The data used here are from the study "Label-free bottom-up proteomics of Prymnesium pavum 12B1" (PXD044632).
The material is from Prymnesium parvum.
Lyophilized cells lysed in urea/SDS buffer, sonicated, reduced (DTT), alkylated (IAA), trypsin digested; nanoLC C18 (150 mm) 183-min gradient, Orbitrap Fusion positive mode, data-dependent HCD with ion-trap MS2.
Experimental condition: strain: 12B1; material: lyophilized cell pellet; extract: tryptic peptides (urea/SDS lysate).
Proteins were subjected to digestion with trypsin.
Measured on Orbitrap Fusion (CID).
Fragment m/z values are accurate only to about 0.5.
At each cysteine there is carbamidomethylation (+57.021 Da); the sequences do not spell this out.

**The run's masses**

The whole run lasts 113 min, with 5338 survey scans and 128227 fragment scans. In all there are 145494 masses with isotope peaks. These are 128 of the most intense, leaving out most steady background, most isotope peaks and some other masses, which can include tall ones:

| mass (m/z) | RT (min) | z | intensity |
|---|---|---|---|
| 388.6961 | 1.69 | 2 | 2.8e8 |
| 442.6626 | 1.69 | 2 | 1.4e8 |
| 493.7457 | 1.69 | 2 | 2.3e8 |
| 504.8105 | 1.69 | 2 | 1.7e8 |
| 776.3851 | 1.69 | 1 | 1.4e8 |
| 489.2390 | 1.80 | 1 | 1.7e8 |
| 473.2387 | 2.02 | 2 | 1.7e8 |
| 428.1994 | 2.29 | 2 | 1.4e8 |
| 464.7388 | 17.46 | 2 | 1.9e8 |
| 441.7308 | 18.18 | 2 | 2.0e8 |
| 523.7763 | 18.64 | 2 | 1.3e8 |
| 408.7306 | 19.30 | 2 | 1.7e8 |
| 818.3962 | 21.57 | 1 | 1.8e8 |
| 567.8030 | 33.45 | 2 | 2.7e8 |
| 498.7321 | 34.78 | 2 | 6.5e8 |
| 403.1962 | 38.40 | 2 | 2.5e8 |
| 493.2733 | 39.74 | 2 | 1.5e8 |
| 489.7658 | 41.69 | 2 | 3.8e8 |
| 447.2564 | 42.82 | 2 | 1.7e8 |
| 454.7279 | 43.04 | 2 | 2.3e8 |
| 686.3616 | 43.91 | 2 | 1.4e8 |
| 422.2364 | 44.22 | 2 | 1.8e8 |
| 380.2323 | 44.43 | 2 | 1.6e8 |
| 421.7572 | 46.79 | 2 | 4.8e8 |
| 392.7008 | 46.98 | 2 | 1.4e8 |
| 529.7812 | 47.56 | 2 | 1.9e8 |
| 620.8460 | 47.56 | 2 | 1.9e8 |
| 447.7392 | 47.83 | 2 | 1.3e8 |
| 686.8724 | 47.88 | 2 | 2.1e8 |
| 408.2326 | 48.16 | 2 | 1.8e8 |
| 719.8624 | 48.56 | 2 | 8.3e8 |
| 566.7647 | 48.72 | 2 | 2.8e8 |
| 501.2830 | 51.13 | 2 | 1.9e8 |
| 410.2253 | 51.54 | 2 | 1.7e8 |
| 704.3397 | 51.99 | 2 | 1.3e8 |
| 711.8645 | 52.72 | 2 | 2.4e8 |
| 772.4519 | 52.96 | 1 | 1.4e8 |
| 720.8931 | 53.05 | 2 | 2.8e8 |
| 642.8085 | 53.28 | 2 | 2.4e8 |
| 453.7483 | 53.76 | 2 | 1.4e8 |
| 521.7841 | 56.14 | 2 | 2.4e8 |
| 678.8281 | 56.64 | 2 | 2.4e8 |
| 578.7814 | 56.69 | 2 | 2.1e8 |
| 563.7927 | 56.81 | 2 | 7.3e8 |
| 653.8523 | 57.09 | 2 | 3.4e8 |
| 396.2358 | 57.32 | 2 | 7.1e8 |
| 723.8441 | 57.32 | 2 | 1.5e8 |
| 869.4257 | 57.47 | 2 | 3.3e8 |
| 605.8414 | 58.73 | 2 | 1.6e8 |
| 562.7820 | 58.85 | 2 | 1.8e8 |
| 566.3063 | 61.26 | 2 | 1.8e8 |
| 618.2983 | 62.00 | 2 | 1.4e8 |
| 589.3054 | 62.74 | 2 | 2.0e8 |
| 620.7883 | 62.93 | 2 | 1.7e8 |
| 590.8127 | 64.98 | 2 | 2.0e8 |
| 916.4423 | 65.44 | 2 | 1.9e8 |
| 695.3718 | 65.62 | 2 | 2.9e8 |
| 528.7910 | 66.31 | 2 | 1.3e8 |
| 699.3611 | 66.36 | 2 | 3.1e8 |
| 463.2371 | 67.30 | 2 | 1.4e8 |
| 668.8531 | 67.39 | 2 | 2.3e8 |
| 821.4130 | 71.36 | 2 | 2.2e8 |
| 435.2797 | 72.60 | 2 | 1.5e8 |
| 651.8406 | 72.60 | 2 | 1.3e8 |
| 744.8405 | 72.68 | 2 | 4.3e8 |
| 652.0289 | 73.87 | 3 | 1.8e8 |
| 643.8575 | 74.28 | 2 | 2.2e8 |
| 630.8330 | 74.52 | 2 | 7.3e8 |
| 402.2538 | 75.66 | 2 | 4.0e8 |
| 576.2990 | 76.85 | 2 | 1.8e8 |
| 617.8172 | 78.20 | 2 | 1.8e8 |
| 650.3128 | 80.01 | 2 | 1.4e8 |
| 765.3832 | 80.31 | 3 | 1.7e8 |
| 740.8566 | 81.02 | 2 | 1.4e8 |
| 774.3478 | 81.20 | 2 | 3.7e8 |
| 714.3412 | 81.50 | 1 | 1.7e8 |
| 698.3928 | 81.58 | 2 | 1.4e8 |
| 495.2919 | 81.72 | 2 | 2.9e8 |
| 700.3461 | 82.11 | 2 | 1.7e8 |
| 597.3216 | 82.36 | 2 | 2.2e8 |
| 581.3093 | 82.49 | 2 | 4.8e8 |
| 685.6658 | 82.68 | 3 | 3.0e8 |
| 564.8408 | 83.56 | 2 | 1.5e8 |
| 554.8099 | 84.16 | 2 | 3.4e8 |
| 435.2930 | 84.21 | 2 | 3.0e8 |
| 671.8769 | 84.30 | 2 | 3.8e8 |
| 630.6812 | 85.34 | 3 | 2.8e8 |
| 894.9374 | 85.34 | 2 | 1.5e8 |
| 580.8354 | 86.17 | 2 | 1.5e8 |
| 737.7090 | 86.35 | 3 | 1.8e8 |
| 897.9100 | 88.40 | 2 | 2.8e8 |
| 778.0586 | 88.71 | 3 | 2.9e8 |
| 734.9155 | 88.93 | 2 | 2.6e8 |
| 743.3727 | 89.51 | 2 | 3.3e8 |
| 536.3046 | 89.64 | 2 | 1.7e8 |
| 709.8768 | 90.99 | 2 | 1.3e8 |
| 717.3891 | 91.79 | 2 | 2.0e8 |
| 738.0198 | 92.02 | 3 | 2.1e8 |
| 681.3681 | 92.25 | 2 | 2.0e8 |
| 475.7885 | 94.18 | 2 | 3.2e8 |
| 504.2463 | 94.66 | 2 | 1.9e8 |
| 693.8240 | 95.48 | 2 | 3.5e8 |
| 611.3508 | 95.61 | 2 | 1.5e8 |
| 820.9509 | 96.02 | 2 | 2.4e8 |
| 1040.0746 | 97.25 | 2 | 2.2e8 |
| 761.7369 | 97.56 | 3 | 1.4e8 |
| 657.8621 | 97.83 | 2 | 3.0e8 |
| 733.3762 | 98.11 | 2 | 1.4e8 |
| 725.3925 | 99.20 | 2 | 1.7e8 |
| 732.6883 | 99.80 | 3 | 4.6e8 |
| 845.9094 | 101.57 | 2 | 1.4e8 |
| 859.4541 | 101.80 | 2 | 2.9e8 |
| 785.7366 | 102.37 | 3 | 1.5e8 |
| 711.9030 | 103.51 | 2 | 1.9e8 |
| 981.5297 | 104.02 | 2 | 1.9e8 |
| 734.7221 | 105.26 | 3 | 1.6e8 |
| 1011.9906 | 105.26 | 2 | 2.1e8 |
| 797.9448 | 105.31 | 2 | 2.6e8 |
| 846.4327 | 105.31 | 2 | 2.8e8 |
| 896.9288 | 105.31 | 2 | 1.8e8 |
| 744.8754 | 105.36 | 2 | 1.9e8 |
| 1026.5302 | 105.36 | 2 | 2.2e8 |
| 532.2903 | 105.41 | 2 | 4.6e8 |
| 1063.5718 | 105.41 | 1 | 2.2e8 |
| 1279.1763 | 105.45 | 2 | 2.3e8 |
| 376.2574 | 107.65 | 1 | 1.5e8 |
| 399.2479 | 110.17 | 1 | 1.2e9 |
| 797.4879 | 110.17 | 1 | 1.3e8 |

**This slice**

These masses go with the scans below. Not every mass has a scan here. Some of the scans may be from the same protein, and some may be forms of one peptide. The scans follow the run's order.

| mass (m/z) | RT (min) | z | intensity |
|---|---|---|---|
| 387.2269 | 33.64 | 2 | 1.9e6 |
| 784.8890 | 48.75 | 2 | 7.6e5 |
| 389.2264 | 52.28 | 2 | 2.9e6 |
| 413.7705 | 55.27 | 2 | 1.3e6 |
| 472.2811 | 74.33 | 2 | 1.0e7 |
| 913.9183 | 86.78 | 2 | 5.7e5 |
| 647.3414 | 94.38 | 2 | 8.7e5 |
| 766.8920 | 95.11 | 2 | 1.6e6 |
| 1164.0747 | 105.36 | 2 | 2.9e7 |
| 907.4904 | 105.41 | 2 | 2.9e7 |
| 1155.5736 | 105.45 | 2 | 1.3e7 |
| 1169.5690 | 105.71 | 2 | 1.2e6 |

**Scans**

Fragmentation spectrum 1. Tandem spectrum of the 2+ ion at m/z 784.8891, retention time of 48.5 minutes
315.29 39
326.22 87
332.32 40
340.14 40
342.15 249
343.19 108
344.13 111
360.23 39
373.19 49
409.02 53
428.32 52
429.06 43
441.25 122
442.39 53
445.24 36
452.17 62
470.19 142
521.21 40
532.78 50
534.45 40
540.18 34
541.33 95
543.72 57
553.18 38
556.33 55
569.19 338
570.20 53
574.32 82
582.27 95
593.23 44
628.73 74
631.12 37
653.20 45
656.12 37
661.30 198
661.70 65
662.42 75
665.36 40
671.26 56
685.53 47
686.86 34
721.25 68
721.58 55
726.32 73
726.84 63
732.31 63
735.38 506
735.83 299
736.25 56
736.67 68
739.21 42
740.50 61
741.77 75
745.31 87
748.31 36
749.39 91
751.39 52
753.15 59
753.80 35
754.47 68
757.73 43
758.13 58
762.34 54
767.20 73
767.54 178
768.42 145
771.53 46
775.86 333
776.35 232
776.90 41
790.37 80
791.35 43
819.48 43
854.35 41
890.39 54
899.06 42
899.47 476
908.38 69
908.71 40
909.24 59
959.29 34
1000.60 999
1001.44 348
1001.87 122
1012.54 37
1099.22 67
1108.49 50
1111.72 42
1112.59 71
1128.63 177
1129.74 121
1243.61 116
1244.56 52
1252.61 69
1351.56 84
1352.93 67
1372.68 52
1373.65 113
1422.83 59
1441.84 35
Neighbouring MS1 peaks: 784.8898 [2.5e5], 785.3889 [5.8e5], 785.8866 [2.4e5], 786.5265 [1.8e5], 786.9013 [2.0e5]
Candidates:
1. VPEDQPLESEQVAK (0.99)
From: Protein translocase subunit SecA (AB1Y20_022758, A0AB34JJY2)
Ion assignments:
* 326.22 = b3
* 428.32 = y4-17
* 441.25 = b4
* 445.24 = y4
* 541.33 = a5
* 569.19 = b5
* 570.20 = b5 13C
* 574.32 = y5
* 661.30 = y6
* 735.38 = y13^2
* 751.39 = a7
* 762.34 = b7-17
* 775.86 = precursor-18^2
* 790.37 = y7
* 791.35 = y7 13C
* 890.39 = b8-18
* 908.38 = b8
* 1000.60 = y9
* 1001.44 = y9 13C
* 1128.63 = y10
* 1129.74 = y10 13C
* 1243.61 = y11
* 1244.56 = y11 13C
* 1252.61 = b11
* 1351.56 = b12
* 1372.68 = y12
* 1422.83 = b13

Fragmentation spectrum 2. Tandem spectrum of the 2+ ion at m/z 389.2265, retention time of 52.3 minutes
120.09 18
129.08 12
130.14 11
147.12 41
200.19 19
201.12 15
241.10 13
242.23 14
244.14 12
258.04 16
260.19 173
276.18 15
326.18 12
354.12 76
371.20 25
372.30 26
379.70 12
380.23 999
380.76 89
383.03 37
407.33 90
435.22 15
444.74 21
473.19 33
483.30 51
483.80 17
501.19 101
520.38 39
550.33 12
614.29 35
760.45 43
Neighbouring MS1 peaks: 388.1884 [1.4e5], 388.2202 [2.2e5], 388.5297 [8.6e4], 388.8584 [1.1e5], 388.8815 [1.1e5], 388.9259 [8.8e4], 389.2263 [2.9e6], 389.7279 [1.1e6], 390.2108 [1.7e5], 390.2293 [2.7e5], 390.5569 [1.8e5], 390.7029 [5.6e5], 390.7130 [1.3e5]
Candidates:
1. GAELLFK (0.75)
From: Rhodanese domain-containing protein (AB1Y20_014020, A0AB34IEY1), if the peptide is right
Ion assignments:
* 120.09 = F immonium
* 147.12 = y1
* 371.20 = b4
* 380.23 = precursor-18^2
* 407.33 = y3
* 520.38 = y4
* 614.29 = b6-17

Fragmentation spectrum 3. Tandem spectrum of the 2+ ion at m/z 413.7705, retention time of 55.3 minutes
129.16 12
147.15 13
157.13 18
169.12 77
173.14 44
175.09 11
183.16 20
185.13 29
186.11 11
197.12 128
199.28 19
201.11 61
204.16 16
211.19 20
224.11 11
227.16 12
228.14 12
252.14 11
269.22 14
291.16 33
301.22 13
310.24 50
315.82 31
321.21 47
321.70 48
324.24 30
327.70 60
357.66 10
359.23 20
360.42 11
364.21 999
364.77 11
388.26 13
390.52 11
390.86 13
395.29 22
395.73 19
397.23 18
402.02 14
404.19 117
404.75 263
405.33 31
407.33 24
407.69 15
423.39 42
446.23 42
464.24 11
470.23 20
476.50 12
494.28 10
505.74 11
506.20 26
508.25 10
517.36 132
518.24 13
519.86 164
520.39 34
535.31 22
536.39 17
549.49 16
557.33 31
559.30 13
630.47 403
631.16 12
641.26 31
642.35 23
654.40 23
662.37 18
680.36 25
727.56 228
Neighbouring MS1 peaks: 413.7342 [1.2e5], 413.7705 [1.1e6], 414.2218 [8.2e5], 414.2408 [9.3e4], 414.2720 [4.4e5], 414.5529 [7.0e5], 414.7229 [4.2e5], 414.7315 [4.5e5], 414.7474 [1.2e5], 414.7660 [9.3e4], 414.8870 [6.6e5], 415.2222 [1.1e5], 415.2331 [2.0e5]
Candidates:
1. VPLIISGK (0.99)
From: Protein translocase subunit SecA (AB1Y20_022758, A0AB34JJY2)
Ion assignments:
* 169.12 = a2
* 197.12 = b2
* 291.16 = y3
* 310.24 = b3
* 315.82 = y6^2
* 364.21 = y7^2
* 395.29 = a4
* 404.19 = y4
* 404.75 = precursor-18^2
* 423.39 = b4
* 517.36 = y5
* 518.24 = y5 13C
* 630.47 = y6
* 680.36 = b7
* 727.56 = y7

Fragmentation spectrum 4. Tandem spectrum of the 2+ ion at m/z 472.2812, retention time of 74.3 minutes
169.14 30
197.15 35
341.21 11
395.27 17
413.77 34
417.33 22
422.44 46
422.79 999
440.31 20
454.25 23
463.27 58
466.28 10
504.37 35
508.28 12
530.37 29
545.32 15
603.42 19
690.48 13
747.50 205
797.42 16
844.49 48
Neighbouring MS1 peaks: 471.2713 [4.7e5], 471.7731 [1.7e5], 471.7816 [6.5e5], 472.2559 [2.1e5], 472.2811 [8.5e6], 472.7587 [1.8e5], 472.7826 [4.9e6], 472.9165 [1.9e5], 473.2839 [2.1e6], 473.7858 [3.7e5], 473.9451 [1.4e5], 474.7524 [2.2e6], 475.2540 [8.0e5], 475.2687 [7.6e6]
Candidates:
1. VPGSVPFLK (0.99)
From: Chloroplast light harvesting protein (AB1Y20_020906, A0AB34JH78)
Ion assignments:
* 169.14 = a2
* 197.15 = b2
* 341.21 = b4
* 413.77 = y8-18^2
* 422.79 = y8^2
* 440.31 = b5
* 463.27 = precursor-18^2
* 504.37 = y4
* 747.50 = y7
* 797.42 = b8
* 844.49 = y8

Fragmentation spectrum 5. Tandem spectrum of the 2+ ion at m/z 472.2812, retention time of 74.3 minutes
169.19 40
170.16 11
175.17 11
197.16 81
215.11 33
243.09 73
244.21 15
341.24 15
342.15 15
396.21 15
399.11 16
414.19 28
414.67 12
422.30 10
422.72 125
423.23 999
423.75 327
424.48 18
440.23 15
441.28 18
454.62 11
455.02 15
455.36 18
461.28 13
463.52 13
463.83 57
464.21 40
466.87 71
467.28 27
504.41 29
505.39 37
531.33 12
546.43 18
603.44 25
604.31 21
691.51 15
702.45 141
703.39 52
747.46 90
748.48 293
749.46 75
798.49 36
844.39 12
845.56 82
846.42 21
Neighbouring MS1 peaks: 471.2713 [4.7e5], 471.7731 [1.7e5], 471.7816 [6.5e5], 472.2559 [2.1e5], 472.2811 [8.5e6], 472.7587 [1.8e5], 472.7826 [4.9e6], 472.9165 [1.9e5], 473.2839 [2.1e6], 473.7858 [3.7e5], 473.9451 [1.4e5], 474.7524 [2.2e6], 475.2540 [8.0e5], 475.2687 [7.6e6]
The same precursor as scan 4 and at about the same time. Recurring here: scan 4's b2, y4, y7 and y8^2.
Candidates:
1. VPGSVPFLK (0.98)
From: Chloroplast light harvesting protein (AB1Y20_020906, A0AB34JH78)
Ion assignments:
* 169.19 = a2
* 197.16 = b2
* 243.09 = y2-17
* 423.23 = y8^2
* 504.41 = y4
* 603.44 = y5
* 747.46 = y7

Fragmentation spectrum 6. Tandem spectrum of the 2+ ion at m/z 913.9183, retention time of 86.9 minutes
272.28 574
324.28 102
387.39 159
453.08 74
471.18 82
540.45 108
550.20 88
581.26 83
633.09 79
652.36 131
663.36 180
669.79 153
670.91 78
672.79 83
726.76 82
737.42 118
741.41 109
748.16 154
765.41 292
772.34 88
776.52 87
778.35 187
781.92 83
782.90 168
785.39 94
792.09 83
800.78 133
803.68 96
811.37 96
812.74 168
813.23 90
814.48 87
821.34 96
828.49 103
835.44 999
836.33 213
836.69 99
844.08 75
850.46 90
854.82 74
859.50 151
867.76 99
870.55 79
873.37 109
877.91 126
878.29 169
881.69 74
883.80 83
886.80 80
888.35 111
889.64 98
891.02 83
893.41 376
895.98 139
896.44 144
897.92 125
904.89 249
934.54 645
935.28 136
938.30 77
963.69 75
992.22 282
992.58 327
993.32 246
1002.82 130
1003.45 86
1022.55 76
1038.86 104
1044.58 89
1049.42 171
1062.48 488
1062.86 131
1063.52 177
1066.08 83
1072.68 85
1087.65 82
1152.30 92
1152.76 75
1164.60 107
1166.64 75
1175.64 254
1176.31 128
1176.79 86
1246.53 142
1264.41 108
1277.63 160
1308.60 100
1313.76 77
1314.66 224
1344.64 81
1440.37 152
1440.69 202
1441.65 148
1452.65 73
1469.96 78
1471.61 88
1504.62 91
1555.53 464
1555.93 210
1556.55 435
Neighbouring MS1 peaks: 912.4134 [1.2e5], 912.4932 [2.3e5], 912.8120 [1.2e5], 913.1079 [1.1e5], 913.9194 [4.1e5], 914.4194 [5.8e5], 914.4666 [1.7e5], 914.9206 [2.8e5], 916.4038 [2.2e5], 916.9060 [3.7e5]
Candidates:
1. YCEQALQVGDLYDPR (0.99)
From: Protein translocase subunit SecA (AB1Y20_022758, A0AB34JJY2)
Ion assignments:
* 272.28 = y2
* 324.28 = b2
* 387.39 = y3
* 453.08 = b3
* 550.20 = y4
* 581.26 = b4
* 652.36 = b5
* 663.36 = y5
* 737.42 = a6
* 765.41 = b6
* 778.35 = y6
* 835.44 = y7
* 836.33 = y7 13C
* 893.41 = b7
* 904.89 = precursor-18^2
* 934.54 = y8
* 992.58 = b8
* 1044.58 = y9-18
* 1049.42 = b9
* 1062.48 = y9
* 1164.60 = b10
* 1175.64 = y10
* 1246.53 = y11
* 1277.63 = b11
* 1440.69 = b12
* 1441.65 = b12 13C
* 1555.53 = b13

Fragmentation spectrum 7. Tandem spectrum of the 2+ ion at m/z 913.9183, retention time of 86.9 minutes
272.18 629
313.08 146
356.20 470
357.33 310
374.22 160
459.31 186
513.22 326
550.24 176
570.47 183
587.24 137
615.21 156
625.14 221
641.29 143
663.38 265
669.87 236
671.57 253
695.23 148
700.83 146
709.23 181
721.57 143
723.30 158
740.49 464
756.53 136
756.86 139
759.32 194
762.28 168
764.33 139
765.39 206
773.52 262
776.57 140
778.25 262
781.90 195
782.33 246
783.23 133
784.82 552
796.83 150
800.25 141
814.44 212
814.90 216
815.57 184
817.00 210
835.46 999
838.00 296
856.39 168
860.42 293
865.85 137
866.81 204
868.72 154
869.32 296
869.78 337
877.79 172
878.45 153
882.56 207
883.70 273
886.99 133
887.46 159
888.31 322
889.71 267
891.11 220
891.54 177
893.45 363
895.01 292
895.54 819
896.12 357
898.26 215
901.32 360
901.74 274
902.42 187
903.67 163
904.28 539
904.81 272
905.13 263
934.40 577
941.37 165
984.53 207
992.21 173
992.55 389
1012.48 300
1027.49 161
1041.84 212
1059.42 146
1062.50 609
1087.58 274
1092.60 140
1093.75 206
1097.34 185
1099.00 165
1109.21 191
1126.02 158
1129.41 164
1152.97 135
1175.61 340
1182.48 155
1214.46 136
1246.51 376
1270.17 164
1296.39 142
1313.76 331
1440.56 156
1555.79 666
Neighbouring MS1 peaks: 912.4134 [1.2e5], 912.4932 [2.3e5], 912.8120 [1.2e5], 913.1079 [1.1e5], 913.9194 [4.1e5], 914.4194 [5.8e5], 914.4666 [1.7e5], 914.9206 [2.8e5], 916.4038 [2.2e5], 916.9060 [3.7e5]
The same precursor as scan 6 and at about the same time. Recurring here: that scan's y4, y5, y6, y7, y8, y9, y10 and y11.
Candidates:
1. YCEQALQVGDLYDPR (0.99)
From: Protein translocase subunit SecA (AB1Y20_022758, A0AB34JJY2)
Ion assignments:
* 272.18 = y2
* 550.24 = y4
* 663.38 = y5
* 765.39 = b6
* 778.25 = y6
* 835.46 = y7
* 893.45 = b7
* 904.81 = precursor-18^2
* 934.40 = y8
* 992.55 = b8
* 1062.50 = y9
* 1175.61 = y10
* 1246.51 = y11
* 1440.56 = b12
* 1555.79 = b13

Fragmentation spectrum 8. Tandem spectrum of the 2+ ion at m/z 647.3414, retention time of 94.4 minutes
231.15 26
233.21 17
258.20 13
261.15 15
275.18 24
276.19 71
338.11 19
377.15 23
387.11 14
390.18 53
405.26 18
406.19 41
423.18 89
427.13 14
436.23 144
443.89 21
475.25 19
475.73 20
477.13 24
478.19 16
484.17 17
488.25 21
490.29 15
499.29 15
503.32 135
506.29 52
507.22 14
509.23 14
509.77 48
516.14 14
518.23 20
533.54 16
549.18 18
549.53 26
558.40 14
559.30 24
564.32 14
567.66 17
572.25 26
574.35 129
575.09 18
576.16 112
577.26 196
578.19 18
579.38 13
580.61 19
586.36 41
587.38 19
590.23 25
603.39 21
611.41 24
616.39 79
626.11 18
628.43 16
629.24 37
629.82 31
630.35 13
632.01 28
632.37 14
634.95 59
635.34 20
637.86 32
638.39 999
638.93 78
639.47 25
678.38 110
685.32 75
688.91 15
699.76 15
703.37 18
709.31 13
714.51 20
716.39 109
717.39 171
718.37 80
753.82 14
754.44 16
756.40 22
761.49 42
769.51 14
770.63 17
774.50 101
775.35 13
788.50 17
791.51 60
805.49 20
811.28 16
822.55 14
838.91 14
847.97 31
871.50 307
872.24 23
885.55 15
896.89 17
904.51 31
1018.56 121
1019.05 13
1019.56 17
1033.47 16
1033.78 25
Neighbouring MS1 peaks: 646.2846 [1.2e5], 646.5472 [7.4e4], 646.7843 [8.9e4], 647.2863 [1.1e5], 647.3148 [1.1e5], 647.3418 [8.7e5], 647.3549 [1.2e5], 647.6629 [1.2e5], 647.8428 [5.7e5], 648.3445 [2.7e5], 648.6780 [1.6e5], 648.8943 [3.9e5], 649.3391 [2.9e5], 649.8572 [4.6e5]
Candidates:
1. QFFPSLAIDGAK (0.99)
From: Protein translocase subunit SecA (AB1Y20_022758, A0AB34JJY2)
Ion assignments:
* 275.18 = y3
* 276.19 = b2
* 390.18 = y4
* 406.19 = b3-17
* 423.18 = b3
* 436.23 = y9^2
* 503.32 = y5
* 509.77 = y10^2
* 574.35 = y6
* 590.23 = b5-17
* 638.39 = precursor-18^2
* 756.40 = y8-18
* 774.50 = y8
* 775.35 = y8 13C
* 791.51 = b7
* 871.50 = y9
* 904.51 = b8
* 1018.56 = y10

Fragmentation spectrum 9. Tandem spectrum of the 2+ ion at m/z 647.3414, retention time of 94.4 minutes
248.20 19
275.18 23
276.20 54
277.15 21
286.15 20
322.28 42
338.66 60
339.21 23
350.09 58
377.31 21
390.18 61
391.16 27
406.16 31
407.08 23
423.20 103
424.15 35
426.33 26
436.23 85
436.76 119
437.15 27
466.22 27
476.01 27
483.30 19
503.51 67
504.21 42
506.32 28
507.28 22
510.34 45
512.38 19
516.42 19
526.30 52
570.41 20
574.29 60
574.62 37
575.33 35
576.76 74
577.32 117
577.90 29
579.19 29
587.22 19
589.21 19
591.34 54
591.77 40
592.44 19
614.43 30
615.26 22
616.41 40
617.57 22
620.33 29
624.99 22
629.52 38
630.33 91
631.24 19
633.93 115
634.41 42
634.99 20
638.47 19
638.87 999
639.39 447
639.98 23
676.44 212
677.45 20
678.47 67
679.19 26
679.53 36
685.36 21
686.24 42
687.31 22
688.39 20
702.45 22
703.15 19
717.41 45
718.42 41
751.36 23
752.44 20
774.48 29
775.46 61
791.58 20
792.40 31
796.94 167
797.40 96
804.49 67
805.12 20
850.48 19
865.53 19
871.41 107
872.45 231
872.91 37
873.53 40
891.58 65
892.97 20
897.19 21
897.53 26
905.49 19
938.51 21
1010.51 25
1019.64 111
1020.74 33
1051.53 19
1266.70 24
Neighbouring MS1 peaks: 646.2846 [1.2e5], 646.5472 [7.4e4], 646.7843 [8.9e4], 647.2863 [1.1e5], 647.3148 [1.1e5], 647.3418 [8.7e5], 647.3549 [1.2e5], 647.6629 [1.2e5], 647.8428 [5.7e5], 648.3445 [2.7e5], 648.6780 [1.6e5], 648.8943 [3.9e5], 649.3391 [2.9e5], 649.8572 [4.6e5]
The same precursor as scan 8 and at about the same time. Shared peaks include scan 8's b2, b3, y3, y4, y6, y8, y9 and y9^2.
Candidates:
1. QFFPSLAIDGAK (0.99)
From: Protein translocase subunit SecA (AB1Y20_022758, A0AB34JJY2)
Ion assignments:
* 275.18 = y3
* 276.20 = b2
* 390.18 = y4
* 406.16 = b3-17
* 423.20 = b3
* 424.15 = b3 13C
* 436.23 = y9^2
* 574.29 = y6
* 579.19 = a5
* 702.45 = b6-18
* 774.48 = y8
* 871.41 = y9
* 1019.64 = b9
* 1020.74 = b9 13C

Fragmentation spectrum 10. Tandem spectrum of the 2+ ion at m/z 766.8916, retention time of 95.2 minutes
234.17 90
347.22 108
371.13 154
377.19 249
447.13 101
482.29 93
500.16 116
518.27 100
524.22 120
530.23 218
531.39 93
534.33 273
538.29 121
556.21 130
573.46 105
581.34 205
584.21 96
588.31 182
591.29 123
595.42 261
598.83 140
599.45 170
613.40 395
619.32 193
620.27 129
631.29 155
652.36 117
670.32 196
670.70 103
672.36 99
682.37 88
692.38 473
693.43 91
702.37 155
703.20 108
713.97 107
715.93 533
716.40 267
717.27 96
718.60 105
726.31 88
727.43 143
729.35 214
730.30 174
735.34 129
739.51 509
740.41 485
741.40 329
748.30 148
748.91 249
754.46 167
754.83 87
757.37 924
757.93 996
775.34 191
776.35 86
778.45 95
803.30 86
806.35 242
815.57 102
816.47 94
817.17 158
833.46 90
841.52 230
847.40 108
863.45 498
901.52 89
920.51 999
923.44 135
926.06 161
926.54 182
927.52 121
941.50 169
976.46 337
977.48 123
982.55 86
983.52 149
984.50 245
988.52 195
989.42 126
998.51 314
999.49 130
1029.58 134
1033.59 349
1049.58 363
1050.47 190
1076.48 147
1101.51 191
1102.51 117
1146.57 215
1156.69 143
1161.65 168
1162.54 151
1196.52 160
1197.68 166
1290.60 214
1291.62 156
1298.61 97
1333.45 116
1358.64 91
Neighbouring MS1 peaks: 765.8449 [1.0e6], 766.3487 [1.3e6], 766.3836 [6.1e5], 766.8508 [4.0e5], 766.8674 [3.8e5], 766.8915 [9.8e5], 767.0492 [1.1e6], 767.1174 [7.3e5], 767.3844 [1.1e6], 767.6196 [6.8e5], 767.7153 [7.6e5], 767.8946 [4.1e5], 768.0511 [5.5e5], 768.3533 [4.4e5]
Candidates:
1. GTDILLGGNPAFMAR (0.99)
From: Protein translocase subunit SecA (AB1Y20_022758, A0AB34JJY2)
Ion assignments:
* 377.19 = y3
* 482.29 = b5-18
* 500.16 = b5
* 524.22 = y4
* 595.42 = b6-18 or y5
* 613.40 = b6
* 652.36 = b7-18
* 670.32 = b7
* 692.38 = y6
* 693.43 = y6 13C
* 727.43 = b8
* 757.93 = precursor-18^2
* 806.35 = y7
* 841.52 = b9
* 863.45 = y8
* 920.51 = y9
* 1033.59 = y10
* 1146.57 = y11
* 1156.69 = b12
* 1358.64 = b14

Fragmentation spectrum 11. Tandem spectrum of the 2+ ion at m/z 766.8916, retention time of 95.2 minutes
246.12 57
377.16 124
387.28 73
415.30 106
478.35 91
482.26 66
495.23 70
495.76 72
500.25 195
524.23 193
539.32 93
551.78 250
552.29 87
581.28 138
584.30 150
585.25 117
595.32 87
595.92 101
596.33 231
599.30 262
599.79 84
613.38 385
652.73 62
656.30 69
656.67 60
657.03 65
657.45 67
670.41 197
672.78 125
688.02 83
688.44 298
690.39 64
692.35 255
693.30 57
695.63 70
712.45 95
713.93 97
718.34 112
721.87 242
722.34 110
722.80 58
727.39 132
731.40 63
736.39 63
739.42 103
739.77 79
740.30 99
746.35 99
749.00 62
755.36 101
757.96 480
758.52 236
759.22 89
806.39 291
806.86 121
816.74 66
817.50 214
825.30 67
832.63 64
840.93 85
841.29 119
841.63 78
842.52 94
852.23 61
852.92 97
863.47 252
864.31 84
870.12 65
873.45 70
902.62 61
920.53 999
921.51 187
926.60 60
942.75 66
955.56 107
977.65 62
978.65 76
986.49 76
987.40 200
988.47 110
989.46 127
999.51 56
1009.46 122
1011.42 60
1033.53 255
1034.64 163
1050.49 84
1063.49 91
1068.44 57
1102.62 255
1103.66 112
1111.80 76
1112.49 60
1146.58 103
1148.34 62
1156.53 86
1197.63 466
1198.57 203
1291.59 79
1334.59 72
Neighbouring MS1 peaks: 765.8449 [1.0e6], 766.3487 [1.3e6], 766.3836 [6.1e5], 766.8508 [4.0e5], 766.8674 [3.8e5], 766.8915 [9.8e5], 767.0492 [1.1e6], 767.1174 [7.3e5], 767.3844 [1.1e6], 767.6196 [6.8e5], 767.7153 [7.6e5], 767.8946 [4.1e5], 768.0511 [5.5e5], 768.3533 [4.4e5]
Same precursor as scan 10 and at about the same time. Shared peaks include that scan's y3, y4, y6, y7, y8, y9, y10 and y11.
Candidates:
1. GTDILLGGNPAFMAR (0.99)
From: Protein translocase subunit SecA (AB1Y20_022758, A0AB34JJY2)
Ion assignments:
* 377.16 = y3
* 387.28 = b4
* 482.26 = b5-18
* 500.25 = b5
* 524.23 = y4
* 595.32 = y5 or b6-18
* 613.38 = b6
* 670.41 = b7
* 688.02 = y13^2
* 692.35 = y6
* 693.30 = y6 13C
* 727.39 = b8
* 757.96 = precursor-18^2
* 806.39 = y7
* 863.47 = y8
* 864.31 = y8 13C
* 920.53 = y9
* 1009.46 = b11
* 1033.53 = y10
* 1034.64 = y10 13C
* 1146.58 = y11
* 1156.53 = b12

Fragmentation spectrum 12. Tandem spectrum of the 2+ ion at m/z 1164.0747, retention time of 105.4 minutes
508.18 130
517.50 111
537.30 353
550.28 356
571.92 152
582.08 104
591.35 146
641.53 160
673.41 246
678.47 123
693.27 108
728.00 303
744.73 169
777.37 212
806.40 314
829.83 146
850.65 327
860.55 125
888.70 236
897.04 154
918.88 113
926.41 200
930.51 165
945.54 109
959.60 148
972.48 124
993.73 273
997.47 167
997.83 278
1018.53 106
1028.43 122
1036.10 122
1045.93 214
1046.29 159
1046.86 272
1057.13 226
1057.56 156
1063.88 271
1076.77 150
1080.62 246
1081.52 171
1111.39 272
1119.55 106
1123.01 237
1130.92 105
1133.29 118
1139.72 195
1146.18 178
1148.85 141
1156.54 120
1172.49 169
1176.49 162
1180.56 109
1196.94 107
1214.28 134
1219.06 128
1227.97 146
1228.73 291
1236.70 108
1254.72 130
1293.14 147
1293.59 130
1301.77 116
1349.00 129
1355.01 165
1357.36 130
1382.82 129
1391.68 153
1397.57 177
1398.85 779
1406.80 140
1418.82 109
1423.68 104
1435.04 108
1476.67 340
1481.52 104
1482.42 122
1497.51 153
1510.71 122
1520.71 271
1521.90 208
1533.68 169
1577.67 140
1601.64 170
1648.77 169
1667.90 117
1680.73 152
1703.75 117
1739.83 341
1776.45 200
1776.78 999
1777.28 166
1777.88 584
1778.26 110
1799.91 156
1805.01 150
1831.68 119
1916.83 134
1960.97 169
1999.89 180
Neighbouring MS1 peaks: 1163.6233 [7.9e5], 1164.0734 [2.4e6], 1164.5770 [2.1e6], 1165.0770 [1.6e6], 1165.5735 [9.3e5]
Candidates: not identified

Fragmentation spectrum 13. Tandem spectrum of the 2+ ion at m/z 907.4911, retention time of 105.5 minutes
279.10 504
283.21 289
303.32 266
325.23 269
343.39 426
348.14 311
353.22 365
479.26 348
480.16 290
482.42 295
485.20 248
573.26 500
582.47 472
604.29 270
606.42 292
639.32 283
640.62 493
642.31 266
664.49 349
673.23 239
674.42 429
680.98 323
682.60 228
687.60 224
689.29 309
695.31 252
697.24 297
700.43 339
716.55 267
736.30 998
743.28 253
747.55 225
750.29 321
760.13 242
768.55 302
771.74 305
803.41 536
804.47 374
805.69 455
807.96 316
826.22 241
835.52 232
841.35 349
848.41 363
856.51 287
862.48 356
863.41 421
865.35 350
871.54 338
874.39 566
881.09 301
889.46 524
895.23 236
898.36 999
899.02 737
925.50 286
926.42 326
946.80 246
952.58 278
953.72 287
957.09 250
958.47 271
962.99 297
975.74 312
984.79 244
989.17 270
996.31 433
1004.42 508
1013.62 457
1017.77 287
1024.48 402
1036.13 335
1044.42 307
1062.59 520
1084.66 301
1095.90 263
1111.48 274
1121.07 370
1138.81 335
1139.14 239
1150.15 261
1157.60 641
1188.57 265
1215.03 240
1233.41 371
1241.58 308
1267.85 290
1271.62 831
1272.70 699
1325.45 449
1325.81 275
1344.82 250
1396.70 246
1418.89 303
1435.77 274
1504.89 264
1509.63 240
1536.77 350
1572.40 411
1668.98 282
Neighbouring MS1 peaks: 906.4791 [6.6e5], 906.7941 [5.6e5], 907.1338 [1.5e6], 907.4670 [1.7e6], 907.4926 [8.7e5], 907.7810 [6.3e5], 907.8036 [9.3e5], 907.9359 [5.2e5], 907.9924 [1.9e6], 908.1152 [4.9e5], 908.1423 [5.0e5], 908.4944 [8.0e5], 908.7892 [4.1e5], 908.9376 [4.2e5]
Candidates:
1. GLATSLNPVVGFWDPLK (0.90)
From: Chloroplast light harvesting protein (AB1Y20_020906, A0AB34JH78)
Ion assignments:
* 325.23 = b4-18
* 343.39 = b4
* 639.32 = b7-18
* 736.30 = y13^2 or b8-18
* 835.52 = b9-18
* 862.48 = y7
* 898.36 = precursor-18^2
* 952.58 = b10
* 1157.60 = y10
* 1271.62 = y11
* 1272.70 = y11 13C

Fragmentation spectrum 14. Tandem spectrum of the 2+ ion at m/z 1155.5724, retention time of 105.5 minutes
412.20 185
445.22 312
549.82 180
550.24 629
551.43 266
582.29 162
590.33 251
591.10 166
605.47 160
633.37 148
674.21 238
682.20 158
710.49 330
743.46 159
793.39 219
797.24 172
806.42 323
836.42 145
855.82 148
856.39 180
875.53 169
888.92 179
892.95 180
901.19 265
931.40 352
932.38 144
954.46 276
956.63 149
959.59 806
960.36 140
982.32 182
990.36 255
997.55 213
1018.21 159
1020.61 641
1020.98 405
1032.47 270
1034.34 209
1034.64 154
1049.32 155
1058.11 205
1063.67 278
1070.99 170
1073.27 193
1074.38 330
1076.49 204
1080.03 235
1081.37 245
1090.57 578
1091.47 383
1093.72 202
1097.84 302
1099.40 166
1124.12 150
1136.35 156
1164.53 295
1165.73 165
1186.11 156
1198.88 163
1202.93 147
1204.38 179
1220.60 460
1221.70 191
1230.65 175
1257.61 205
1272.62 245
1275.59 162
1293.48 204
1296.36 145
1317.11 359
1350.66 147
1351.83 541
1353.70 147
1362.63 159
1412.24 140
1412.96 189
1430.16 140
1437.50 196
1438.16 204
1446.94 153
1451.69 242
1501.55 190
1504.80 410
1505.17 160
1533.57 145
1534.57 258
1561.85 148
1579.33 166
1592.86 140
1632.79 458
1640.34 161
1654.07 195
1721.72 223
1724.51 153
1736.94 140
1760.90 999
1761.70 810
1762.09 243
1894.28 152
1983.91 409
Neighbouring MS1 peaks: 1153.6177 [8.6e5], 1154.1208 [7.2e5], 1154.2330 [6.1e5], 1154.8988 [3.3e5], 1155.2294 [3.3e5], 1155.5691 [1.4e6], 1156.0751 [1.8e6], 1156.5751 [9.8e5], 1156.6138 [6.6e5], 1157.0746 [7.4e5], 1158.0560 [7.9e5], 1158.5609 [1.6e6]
Candidates:
1. GVVAPYSGEVMGPLFGAGAPSIFS (0.90)
From: Chloroplast light harvesting protein (AB1Y20_020906, A0AB34JH78)
Ion assignments:
* 550.24 = y5
* 551.43 = y5 13C
* 806.42 = y9
* 959.59 = b10
* 1090.57 = b11
* 1091.47 = b11 13C
* 1220.60 = y13
* 1221.70 = y13 13C
* 1351.83 = y14
* 1504.80 = b15
* 1561.85 = b16
* 1632.79 = b17
* 1760.90 = b19
* 1983.91 = y20

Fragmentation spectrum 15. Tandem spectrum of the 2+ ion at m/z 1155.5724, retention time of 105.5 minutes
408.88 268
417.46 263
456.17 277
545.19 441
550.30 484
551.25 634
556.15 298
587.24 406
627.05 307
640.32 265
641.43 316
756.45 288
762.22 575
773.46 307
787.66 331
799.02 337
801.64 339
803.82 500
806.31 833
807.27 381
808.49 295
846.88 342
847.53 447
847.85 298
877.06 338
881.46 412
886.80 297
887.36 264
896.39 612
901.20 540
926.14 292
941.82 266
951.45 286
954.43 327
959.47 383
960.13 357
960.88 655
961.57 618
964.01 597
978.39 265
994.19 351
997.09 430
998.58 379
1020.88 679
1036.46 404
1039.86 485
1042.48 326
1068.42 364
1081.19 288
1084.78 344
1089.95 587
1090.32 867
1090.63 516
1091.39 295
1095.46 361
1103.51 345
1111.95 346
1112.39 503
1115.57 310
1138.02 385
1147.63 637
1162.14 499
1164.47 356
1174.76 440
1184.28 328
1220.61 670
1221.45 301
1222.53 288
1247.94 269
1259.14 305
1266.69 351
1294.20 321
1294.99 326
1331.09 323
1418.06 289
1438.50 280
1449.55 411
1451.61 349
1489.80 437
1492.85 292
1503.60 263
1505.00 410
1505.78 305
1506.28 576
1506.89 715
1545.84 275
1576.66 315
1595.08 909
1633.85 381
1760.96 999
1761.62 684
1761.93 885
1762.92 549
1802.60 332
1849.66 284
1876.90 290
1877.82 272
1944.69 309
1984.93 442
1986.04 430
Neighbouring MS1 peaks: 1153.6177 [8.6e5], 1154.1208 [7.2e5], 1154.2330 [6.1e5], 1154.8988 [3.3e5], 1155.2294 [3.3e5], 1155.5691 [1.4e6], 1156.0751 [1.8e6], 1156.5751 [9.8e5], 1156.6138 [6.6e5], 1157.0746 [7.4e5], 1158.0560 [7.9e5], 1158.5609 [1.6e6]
Same precursor as scan 14 and at about the same time. Shared peaks include scan 14's b10, b11, b19, y5, y9 and y13.
Candidates:
1. GVVAPYSGEVMGPLFGAGAPSIFS (0.90)
From: Chloroplast light harvesting protein (AB1Y20_020906, A0AB34JH78)
Ion assignments:
* 550.30 = y5
* 587.24 = b6
* 806.31 = y9
* 807.27 = y9 13C
* 959.47 = b10
* 1090.63 = b11
* 1147.63 = b12
* 1220.61 = y13
* 1221.45 = y13 13C
* 1760.96 = b19

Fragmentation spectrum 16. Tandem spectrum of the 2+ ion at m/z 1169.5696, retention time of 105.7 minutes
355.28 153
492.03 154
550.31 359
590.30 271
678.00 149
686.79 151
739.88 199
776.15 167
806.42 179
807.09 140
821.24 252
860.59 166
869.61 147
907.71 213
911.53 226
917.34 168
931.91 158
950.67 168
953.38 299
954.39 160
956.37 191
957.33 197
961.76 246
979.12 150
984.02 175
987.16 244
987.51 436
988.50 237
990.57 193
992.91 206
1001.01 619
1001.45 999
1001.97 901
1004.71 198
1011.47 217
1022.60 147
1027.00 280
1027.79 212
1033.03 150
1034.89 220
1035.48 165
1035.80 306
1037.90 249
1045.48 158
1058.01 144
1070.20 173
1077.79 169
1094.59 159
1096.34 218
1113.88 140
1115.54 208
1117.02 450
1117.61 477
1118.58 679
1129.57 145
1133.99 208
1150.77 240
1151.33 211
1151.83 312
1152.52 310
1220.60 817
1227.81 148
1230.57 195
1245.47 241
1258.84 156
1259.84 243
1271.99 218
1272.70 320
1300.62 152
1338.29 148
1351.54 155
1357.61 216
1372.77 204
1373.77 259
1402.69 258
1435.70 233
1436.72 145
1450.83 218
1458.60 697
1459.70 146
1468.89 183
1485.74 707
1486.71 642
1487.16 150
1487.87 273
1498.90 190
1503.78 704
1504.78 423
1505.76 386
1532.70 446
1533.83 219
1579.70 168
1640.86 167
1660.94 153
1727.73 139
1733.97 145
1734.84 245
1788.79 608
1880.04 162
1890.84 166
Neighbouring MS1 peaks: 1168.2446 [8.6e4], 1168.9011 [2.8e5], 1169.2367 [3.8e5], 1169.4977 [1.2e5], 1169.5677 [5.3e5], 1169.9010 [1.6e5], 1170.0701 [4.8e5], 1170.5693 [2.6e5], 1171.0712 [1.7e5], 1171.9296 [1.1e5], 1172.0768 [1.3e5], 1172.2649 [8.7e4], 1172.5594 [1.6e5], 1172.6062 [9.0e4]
Candidates:
1. (fo)-GVVAPYSGEVMGPLFGAGAPSIFS (0.40)
From: Chloroplast light harvesting protein (AB1Y20_020906, A0AB34JH78), if the peptide is right
Ion assignments:
* 355.28 = b4
* 550.31 = y5
* 806.42 = y9
* 953.38 = y10
* 954.39 = y10 13C
* 987.51 = b10
* 988.50 = b10 13C
* 1118.58 = b11
* 1220.60 = y13
* 1272.70 = b13
* 1351.54 = y14
* 1450.83 = y15
* 1532.70 = b15
* 1533.83 = b15 13C
* 1579.70 = y16
* 1660.94 = b17
* 1788.79 = b19

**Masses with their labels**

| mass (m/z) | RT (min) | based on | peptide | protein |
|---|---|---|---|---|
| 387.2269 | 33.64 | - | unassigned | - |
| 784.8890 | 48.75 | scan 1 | VPEDQPLESEQVAK | Protein translocase subunit SecA (A0AB34JJY2) |
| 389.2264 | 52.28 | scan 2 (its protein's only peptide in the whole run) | GAELLFK (uncertain) | Rhodanese domain-containing protein (A0AB34IEY1), if the peptide is right (rests on one peptide) |
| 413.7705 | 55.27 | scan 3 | VPLIISGK | Protein translocase subunit SecA (A0AB34JJY2) |
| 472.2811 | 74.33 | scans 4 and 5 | VPGSVPFLK | Chloroplast light harvesting protein (A0AB34JH78) |
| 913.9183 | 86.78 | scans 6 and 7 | YCEQALQVGDLYDPR | Protein translocase subunit SecA (A0AB34JJY2) |
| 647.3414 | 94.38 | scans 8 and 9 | QFFPSLAIDGAK | Protein translocase subunit SecA (A0AB34JJY2) |
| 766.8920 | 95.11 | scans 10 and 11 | GTDILLGGNPAFMAR | Protein translocase subunit SecA (A0AB34JJY2) |
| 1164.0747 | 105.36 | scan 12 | unassigned | - |
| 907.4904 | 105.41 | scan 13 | GLATSLNPVVGFWDPLK | Chloroplast light harvesting protein (A0AB34JH78) |
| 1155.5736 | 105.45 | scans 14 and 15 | GVVAPYSGEVMGPLFGAGAPSIFS | Chloroplast light harvesting protein (A0AB34JH78) |
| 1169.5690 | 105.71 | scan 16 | (fo)-GVVAPYSGEVMGPLFGAGAPSIFS (only a guess) | Chloroplast light harvesting protein (A0AB34JH78), if the peptide is right |

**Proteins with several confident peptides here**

- Scans 1, 3, 6, 7, 8, 9, 10 and 11: 5 peptides of Protein translocase subunit SecA (AB1Y20_022758, A0AB34JJY2). These scans cover residues 377-384, 426-440, 649-663, 836-849 and 938-949 of its 1059 residues.
- Scans 4, 5, 13, 14 and 15: 3 peptides of Chloroplast light harvesting protein (AB1Y20_020906, A0AB34JH78). These scans cover residues 38-54 and 222-254 of its 254 residues. Scan 16 may belong here too.